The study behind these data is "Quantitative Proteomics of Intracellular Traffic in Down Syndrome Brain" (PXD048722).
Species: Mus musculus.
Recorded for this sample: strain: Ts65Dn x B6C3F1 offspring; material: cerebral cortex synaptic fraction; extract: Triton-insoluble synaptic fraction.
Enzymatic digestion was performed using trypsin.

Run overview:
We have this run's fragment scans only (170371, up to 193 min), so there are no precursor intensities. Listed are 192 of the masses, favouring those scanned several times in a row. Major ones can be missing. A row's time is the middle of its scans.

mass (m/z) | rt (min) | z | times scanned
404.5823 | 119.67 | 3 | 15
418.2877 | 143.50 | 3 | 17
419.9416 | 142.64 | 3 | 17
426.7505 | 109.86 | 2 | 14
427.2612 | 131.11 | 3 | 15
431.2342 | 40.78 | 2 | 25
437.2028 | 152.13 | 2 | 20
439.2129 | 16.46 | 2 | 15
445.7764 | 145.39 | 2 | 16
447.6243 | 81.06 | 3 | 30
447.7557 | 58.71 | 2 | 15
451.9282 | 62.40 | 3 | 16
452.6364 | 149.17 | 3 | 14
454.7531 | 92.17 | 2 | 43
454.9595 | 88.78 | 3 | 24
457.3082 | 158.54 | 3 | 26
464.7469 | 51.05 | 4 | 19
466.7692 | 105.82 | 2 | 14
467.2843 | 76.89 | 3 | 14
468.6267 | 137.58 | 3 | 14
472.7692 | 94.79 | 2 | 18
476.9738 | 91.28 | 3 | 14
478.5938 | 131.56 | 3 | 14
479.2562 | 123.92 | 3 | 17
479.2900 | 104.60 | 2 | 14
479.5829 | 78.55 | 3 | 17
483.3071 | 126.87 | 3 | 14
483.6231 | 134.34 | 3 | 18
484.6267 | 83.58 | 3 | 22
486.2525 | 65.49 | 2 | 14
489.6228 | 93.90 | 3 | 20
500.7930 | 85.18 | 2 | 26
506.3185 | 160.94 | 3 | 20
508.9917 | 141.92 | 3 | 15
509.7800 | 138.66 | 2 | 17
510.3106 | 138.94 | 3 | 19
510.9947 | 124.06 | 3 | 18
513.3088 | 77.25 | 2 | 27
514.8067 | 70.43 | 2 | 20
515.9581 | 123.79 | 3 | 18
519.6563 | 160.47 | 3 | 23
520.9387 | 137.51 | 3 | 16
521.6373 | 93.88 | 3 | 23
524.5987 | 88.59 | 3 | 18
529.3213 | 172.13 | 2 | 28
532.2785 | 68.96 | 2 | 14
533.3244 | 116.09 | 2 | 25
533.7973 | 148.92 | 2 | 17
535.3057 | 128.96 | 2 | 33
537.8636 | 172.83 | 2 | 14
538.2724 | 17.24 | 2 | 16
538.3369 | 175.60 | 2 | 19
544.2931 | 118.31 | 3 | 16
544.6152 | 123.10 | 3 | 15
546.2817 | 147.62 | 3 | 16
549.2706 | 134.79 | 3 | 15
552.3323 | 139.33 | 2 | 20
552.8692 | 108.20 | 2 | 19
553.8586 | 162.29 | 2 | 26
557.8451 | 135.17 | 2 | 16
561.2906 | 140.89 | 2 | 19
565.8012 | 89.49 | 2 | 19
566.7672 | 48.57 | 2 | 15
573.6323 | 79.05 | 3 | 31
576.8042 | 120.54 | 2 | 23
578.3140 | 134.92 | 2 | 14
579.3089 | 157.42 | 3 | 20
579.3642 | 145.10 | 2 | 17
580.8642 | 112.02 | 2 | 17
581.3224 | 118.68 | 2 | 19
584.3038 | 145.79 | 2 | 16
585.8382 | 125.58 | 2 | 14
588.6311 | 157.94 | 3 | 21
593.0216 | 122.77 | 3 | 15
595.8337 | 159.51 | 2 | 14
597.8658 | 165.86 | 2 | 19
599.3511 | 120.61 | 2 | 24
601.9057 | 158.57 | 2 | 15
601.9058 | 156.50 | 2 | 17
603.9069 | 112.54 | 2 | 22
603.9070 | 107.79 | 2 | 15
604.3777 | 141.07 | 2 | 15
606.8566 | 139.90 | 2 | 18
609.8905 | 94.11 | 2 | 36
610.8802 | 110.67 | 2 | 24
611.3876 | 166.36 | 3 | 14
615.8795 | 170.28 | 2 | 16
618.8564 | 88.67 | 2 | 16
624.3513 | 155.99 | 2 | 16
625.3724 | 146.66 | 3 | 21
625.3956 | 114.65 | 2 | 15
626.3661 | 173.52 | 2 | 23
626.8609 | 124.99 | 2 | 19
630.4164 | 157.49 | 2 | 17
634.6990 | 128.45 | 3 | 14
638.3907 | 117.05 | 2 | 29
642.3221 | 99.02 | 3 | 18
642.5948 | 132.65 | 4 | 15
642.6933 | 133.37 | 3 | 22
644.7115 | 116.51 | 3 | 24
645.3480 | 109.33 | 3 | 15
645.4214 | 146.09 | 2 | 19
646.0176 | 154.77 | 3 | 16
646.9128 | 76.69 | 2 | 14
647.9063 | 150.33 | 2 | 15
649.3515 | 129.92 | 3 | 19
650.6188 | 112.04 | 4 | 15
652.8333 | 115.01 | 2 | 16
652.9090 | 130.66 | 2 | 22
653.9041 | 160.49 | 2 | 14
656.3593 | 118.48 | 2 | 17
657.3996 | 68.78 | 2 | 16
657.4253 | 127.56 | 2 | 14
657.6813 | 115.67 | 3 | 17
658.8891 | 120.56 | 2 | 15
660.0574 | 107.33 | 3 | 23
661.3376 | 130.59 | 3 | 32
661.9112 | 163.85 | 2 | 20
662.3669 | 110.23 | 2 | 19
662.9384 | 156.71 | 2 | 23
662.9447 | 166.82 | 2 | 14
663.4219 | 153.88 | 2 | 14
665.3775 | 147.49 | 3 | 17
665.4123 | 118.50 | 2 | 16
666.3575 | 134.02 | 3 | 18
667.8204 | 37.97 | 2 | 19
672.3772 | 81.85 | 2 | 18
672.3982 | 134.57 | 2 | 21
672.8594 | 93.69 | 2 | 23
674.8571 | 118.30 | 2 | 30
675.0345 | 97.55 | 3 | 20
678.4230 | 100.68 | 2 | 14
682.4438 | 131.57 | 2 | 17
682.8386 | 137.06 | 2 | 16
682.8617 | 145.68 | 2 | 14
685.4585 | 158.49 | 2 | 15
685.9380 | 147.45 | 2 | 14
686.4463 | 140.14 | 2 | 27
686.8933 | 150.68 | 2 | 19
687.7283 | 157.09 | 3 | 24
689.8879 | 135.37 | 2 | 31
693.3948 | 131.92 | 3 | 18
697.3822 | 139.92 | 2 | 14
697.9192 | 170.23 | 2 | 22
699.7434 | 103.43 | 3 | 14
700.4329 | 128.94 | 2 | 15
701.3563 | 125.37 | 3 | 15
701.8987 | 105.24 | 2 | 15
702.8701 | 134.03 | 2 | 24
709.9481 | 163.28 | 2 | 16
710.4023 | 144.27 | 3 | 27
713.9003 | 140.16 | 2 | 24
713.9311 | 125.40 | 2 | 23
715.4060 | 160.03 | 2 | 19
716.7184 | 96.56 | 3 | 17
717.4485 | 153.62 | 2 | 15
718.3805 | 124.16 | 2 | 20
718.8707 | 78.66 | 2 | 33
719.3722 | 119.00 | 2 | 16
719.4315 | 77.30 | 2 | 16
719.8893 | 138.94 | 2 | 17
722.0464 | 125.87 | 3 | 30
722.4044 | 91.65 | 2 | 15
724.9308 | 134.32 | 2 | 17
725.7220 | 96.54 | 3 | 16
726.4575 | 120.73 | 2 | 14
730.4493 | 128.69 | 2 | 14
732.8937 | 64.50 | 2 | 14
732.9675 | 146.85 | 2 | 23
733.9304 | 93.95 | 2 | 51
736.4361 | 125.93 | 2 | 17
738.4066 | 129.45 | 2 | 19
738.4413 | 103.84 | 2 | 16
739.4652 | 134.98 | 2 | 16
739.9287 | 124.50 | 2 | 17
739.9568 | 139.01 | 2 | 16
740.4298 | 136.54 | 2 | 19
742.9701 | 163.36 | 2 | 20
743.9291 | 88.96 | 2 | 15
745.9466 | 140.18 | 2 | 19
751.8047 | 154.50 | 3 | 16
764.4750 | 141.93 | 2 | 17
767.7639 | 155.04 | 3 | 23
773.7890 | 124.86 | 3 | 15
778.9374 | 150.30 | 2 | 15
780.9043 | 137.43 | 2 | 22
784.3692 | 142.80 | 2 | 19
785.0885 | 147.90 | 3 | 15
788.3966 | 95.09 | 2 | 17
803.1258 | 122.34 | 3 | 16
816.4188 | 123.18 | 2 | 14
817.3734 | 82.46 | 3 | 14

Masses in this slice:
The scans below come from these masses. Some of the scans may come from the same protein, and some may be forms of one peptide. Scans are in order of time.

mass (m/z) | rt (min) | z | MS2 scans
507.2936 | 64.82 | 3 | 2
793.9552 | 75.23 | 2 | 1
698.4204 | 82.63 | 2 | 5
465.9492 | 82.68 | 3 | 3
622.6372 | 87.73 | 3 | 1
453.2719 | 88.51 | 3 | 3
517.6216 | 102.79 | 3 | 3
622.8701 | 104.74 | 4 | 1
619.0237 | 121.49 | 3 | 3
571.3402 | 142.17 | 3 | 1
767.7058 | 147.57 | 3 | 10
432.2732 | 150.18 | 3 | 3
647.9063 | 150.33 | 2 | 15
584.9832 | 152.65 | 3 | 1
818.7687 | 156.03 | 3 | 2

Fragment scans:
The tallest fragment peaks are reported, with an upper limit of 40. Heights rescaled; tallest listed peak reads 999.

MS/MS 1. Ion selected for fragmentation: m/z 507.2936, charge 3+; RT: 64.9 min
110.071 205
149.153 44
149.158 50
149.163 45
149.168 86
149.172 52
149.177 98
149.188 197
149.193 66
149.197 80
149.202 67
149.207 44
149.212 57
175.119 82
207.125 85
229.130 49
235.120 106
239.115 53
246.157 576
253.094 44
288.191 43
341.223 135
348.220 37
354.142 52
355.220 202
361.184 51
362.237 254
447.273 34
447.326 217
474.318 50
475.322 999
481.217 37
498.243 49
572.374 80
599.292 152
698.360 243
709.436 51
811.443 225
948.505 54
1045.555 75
Putative peptide: (+304.21)-GIPHLVTHDAR, 99%
Source protein: Small ribosomal subunit protein eS4 (Rps4x, P62702)
Fragment assignments:
ion	m/z
immonium H	110.07
y1	175.12
PH-CO internal	207.13
y2-NH3	229.13
PH internal	235.12
TH internal	239.12
y2	246.16
HD internal	253.09
THD internal	354.14
b4 2+	355.22
y3	361.18
b1	362.24
PHLV internal	447.27
a2	447.33
b2	475.32
y4-NH3	481.22
y4	498.24
b3	572.37
y5	599.29
y6	698.36
b4	709.44
y7	811.44
y8	948.51
y9	1045.56

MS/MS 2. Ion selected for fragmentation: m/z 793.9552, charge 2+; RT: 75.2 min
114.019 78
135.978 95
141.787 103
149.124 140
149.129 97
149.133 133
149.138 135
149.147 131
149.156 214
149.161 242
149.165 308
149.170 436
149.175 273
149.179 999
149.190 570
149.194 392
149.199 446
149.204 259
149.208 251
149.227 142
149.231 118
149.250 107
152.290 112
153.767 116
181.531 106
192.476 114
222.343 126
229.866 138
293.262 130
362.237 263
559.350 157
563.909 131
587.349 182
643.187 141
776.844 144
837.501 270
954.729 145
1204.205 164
Putative peptide: (+304.21)-GPQYGTVEK(+304.21), 90%
Source protein: Protein kinase C and casein kinase substrate in neurons protein 2 (Pacsin2, Q9WVE8)
Fragment assignments:
ion	m/z
b1	362.24
a3	559.35
b3	587.35
y5	837.50

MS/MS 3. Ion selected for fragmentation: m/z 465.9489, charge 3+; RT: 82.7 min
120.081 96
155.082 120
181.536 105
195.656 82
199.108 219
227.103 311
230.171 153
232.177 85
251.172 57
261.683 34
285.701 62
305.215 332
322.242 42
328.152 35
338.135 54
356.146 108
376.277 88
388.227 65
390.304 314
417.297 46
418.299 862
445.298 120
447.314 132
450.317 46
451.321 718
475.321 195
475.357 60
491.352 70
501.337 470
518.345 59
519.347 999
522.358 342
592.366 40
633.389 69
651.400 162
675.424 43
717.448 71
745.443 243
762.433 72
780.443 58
Putative peptide: (+304.21)-ITPEEAK(+304.21), 99%
Source protein: Small ribosomal subunit protein eS4 (Rps4x, P62702)
Fragment assignments:
ion	m/z
TP internal	199.11
PE internal	227.10
y2 2+	261.68
tag ion	305.22
TPE internal	328.15
PEE-H2O internal	338.14
PEE internal	356.15
a1	390.30
b1	418.30
y1	451.32
a2	491.35
b2-H2O	501.34
b2	519.35
y2	522.36
y3-H2O	633.39
y3	651.40
a4	717.45
b4	745.44
y4-H2O	762.43
y4	780.44

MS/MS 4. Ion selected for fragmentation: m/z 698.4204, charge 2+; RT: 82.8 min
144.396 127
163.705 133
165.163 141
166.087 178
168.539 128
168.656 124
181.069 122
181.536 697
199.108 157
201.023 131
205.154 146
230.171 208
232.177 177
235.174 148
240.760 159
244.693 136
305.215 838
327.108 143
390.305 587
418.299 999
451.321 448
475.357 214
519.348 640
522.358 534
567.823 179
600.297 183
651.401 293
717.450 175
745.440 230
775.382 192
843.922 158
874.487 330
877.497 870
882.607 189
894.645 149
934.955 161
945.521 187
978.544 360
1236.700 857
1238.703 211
Same neutral mass as scan 3, at another charge and at about the same time. Shared peaks include scan 3's b1, b2, b4, y1, y2 and y3.
Putative peptide: (+304.21)-ITPEEAK(+304.21), 99%
Source protein: Small ribosomal subunit protein eS4 (Rps4x, P62702)
Fragment assignments:
ion	m/z
TP internal	199.11
tag ion	305.22
a1	390.31
b1	418.30
y1	451.32
b2	519.35
y2	522.36
y3	651.40
a4	717.45
b4	745.44
b5	874.49
y5	877.50
b6	945.52
y6	978.54

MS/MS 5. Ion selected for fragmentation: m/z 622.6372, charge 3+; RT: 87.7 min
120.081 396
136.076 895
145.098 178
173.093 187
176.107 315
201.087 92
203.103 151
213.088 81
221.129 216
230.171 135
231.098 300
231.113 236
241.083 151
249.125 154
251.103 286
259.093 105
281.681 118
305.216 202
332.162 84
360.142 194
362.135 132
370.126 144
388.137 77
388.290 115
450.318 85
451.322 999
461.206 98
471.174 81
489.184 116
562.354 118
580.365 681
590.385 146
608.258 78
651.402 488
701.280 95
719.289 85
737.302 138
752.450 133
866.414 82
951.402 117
Putative peptide: FTTEEEVDYTAEK(+304.21), 99%
Source protein: Cysteine desulfurase (Nfs1, Q9Z1J3)
Fragment assignments:
ion	m/z
immonium F	120.08
immonium Y	136.08
TA-CO internal	145.10
TA internal	173.09
AE internal	201.09
TT internal	203.10
TE-H2O internal	213.09
a2	221.13
TE internal	231.10
b2-H2O	231.11
EE-H2O internal	241.08
b2	249.13
EE internal	259.09
y2-H2O 2+	281.68
tag ion	305.22
b3-H2O	332.16
TEE internal	360.14
EEE-H2O internal	370.13
EEE internal	388.14
y1	451.32
b4-H2O	461.21
TEEE internal	489.18
y2-H2O	562.35
y2	580.37
b5	608.26
y3	651.40
b6-H2O	719.29
b6	737.30
y4	752.45
b8	951.40

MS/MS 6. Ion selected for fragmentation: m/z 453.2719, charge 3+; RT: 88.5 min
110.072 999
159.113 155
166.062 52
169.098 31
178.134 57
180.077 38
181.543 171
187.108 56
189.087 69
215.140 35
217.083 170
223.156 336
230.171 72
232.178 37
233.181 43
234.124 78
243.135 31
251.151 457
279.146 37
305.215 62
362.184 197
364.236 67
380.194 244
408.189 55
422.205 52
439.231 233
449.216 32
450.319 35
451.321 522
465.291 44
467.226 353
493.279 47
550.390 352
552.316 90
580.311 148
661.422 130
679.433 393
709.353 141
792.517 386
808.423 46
Putative peptide: VSELHLEVK(+304.21), 99%
Source protein: Protein kinase C and casein kinase substrate in neurons protein 2 (Pacsin2, Q9WVE8)
Fragment assignments:
ion	m/z
immonium H	110.07
a2	159.11
b2-H2O	169.10
b2	187.11
SE-CO internal	189.09
EL-CO internal	215.14
SE internal	217.08
LH-CO internal	223.16
EL internal	243.14
LH internal	251.15
tag ion	305.22
ELH-H2O internal	362.18
LHL internal	364.24
ELH internal	380.19
y1	451.32
y5 2+	465.29
SELH internal	467.23
ELHL internal	493.28
y2	550.39
y3-H2O	661.42
y3	679.43
y4	792.52
b7	808.42

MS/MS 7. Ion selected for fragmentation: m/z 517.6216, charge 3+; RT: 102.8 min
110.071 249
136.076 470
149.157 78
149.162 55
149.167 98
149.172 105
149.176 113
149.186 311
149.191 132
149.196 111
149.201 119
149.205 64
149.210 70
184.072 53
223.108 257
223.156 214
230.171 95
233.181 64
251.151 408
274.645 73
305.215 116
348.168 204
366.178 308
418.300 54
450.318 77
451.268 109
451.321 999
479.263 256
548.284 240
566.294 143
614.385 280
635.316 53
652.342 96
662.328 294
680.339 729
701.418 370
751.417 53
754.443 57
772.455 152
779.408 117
Putative peptide: HLDLSNVASYK(+304.21), 99%
Source protein: Protein kinase C and casein kinase substrate in neurons protein 2 (Pacsin2, Q9WVE8)
Fragment assignments:
ion	m/z
immonium H	110.07
immonium Y	136.08
a2	223.16
b2	251.15
b5-H2O 2+	274.65
tag ion	305.22
b3-H2O	348.17
b3	366.18
a4	451.27
y1	451.32
b4	479.26
b5-H2O	548.28
b5	566.29
y2	614.39
a6	652.34
b6-H2O	662.33
b6	680.34
y3	701.42
a7	751.42
y4-H2O	754.44
y4	772.46
b7	779.41

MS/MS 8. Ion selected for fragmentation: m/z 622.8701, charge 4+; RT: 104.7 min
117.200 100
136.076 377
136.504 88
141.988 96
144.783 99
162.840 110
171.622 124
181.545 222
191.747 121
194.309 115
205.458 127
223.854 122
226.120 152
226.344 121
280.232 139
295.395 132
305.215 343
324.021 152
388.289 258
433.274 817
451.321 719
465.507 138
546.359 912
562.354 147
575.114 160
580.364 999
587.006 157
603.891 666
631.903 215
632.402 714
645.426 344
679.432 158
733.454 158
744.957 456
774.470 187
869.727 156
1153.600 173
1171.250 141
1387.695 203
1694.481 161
Putative peptide: (+304.21)-QLVEK(+304.21)GPQYGTVEK(+304.21), 99%
Source protein: Protein kinase C and casein kinase substrate in neurons protein 2 (Pacsin2, Q9WVE8)
Fragment assignments:
ion	m/z
immonium Y	136.08
PQ internal	226.12
tag ion	305.22
b1	433.27
y1	451.32
b2	546.36
y2-H2O	562.35
y2	580.36
b5 2+	603.89
b6 2+	632.40
b3	645.43
y3	679.43
b8 2+	744.96
b4	774.47

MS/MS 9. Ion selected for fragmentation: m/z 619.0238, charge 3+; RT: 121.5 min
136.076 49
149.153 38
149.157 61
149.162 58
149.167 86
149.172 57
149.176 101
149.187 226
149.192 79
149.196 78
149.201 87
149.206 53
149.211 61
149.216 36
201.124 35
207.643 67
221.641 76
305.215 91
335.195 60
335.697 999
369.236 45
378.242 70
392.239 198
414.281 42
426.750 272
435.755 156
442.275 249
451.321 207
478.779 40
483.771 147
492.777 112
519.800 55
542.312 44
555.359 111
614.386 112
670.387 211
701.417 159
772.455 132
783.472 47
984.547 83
Relative to scan 7, this peptide measures about 304.21 Da heavier. Shared peaks include scan 7's y1, y2, y3 and y4. Shifted by that mass: that scan's b2 to 555.36, b3 to 670.39, b4 to 783.47, b6 to 984.55.
Putative peptide: (+304.21)-HLDLSNVASYK(+304.21), 99%
Source protein: Protein kinase C and casein kinase substrate in neurons protein 2 (Pacsin2, Q9WVE8)
Fragment assignments:
ion	m/z
immonium Y	136.08
LS internal	201.12
b1 2+	221.64
tag ion	305.22
b3 2+	335.70
b4 2+	392.24
a1	414.28
b5-H2O 2+	426.75
b5 2+	435.76
b1	442.28
y1	451.32
b6-H2O 2+	483.77
b6 2+	492.78
b7 2+	542.31
b2	555.36
y2	614.39
b3	670.39
y3	701.42
y4	772.46
b4	783.47
b6	984.55

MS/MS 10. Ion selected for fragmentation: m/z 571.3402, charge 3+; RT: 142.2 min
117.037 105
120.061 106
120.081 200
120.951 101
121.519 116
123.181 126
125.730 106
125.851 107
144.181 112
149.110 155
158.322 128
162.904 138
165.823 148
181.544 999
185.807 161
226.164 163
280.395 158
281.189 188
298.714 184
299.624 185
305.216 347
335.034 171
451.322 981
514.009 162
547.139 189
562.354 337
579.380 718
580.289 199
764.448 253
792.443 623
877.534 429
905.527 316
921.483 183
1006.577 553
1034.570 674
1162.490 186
Putative peptide: FFREVLLEVQK(+304.21), 99%
Source protein: Protein kinase C and casein kinase substrate in neurons protein 2 (Pacsin2, Q9WVE8)
Fragment assignments:
ion	m/z
immonium F	120.08
y1 2+	226.16
tag ion	305.22
y1	451.32
y2-NH3	562.35
y2	579.38
b4	580.29
a6	764.45
b6	792.44
a7	877.53
b7	905.53
a8	1006.58
b8	1034.57

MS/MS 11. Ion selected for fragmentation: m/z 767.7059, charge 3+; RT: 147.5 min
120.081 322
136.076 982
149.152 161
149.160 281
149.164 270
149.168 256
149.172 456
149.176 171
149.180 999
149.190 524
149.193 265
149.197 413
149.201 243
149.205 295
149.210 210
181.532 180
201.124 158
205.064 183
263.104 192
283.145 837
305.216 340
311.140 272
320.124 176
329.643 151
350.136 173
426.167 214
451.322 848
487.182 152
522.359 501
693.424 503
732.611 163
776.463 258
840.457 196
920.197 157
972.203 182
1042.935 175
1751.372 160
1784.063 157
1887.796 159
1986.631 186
Putative peptide: no reliable match

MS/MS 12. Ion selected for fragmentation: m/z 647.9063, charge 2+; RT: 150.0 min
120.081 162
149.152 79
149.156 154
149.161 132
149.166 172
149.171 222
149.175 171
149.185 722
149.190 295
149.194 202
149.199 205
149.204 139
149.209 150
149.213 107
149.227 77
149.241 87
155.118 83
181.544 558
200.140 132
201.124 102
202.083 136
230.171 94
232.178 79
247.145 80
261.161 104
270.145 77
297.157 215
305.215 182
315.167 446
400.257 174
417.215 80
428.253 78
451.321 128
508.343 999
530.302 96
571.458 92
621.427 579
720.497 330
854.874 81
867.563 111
Putative peptide: LSNIFVIGK(+304.21), 99%
Source protein: Small ribosomal subunit protein eS4 (Rps4x, P62702)
Fragment assignments:
ion	m/z
immonium F	120.08
b2	201.12
b3-H2O	297.16
tag ion	305.22
b3	315.17
a4	400.26
b4	428.25
y1	451.32
y2	508.34
y3	621.43
y4	720.50
y5	867.56

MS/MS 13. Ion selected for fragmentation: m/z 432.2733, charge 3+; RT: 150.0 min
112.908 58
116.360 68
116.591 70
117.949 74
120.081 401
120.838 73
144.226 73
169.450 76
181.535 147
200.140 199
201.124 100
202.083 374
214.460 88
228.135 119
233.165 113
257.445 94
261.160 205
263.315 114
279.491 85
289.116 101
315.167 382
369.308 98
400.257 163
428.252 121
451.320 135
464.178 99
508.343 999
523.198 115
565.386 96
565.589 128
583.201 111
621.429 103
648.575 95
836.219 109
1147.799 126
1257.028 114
The same neutral mass as scan 12, at another charge and at about the same time. Shared peaks include that scan's b2, b3, b4, y1, y2 and y3.
Putative peptide: LSNIFVIGK(+304.21), 99%
Source protein: Small ribosomal subunit protein eS4 (Rps4x, P62702)
Fragment assignments:
ion	m/z
immonium F	120.08
b2	201.12
b3	315.17
a4	400.26
b4	428.25
y1	451.32
y2	508.34
y3	621.43

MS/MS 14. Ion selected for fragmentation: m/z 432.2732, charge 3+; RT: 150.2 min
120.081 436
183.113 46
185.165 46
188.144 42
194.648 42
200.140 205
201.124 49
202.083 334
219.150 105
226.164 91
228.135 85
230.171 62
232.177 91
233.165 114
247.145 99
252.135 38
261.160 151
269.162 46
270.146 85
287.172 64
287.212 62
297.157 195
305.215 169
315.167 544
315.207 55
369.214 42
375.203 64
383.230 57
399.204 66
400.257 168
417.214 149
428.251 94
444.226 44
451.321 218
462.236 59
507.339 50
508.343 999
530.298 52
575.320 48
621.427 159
The same neutral mass as scan 12, in a different charge state and at about the same time. The peaks in common include scan 12's b2, b3, b4, y1, y2 and y3.
Putative peptide: LSNIFVIGK(+304.21), 99%
Source protein: Small ribosomal subunit protein eS4 (Rps4x, P62702)
Fragment assignments:
ion	m/z
immonium F	120.08
b2-H2O	183.11
NI-CO internal	200.14
b2	201.12
SN internal	202.08
FV-CO internal	219.15
y1 2+	226.16
NI internal	228.14
IF-CO internal	233.17
FV internal	247.15
IF internal	261.16
a3	287.17
b3-H2O	297.16
tag ion	305.22
b3	315.17
NIF internal	375.20
a4	400.26
b4	428.25
y1	451.32
SNIF internal	462.24
y2	508.34
b5	575.32
y3	621.43

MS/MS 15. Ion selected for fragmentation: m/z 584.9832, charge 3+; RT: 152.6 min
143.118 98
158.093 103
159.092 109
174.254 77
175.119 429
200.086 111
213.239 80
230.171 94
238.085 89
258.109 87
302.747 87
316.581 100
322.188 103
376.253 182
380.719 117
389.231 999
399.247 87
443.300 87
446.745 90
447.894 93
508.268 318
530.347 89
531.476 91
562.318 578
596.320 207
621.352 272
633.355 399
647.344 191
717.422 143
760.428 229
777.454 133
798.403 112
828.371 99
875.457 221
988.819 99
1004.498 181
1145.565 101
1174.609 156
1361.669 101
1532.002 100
Putative peptide: (+304.21)-AADAVEDLRWFR, 99%
Source protein: Protein kinase C and casein kinase substrate in neurons protein 2 (Pacsin2, Q9WVE8)
Fragment assignments:
ion	m/z
y1-NH3	158.09
immonium W	159.09
y1	175.12
ADA internal	258.11
y2	322.19
b1	376.25
y5-NH3 2+	380.72
y5 2+	389.23
y6 2+	446.75
y3	508.27
b3	562.32
y9 2+	596.32
b4	633.36
y4-NH3	647.34
y5-NH3	760.43
y5	777.45
y6-NH3	875.46
y7-NH3	1004.50
y9-NH3	1174.61

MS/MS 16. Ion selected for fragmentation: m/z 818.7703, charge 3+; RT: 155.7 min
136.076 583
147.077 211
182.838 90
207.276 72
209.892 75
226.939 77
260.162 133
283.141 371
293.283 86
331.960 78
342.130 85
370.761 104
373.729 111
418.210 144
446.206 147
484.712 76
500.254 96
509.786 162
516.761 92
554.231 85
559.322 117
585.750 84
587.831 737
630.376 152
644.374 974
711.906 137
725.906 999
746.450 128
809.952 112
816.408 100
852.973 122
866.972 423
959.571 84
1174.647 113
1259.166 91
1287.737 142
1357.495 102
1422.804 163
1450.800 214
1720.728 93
Putative peptide: (+304.21)-GRLDSGQVGLYPANYVEAIQ, 99%
Source protein: Protein kinase C and casein kinase substrate in neurons protein 2 (Pacsin2, Q9WVE8)
Fragment assignments:
ion	m/z
immonium Y	136.08
y1	147.08
y2	260.16
PAN internal	283.14
b4 2+	373.73
YPAN internal	446.21
b7 2+	509.79
b8 2+	559.32
b9 2+	587.83
b10 2+	644.37
b11 2+	725.91
b4	746.45
b13 2+	809.95
b14 2+	866.97
b9	1174.65
b10	1287.74
a11	1422.80
b11	1450.80

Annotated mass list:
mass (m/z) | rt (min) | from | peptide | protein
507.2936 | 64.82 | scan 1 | (+304.21)-GIPHLVTHDAR | Rps4x
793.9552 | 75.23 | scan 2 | (+304.21)-GPQYGTVEK(+304.21) | Pacsin2
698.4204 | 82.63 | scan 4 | (+304.21)-ITPEEAK(+304.21) | Rps4x
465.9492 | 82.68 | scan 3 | (+304.21)-ITPEEAK(+304.21) | Rps4x
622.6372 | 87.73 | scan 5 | FTTEEEVDYTAEK(+304.21) | Nfs1
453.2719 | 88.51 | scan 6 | VSELHLEVK(+304.21) | Pacsin2
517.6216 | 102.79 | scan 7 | HLDLSNVASYK(+304.21) | Pacsin2
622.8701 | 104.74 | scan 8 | (+304.21)-QLVEK(+304.21)GPQYGTVEK(+304.21) | Pacsin2
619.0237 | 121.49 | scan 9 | (+304.21)-HLDLSNVASYK(+304.21) | Pacsin2
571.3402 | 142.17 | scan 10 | FFREVLLEVQK(+304.21) | Pacsin2
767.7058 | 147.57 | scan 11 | unknown | -
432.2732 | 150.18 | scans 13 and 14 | LSNIFVIGK(+304.21) | Rps4x
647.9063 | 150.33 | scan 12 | LSNIFVIGK(+304.21) | Rps4x
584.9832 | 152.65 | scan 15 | (+304.21)-AADAVEDLRWFR | Pacsin2
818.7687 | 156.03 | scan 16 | (+304.21)-GRLDSGQVGLYPANYVEAIQ | Pacsin2

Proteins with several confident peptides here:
- Scans 1, 3, 4, 12, 13 and 14: 3 peptides of Small ribosomal subunit protein eS4 (Rps4x, P62702). These scans cover residues 114-120, 135-145 and 222-230 of its 263 residues.
- Scans 2, 6, 7, 8, 9, 10, 15 and 16: 7 peptides of Protein kinase C and casein kinase substrate in neurons protein 2 (Pacsin2, Q9WVE8). These scans cover residues 68-81, 93-101, 243-264, 276-287 and 467-486 of its 486 residues.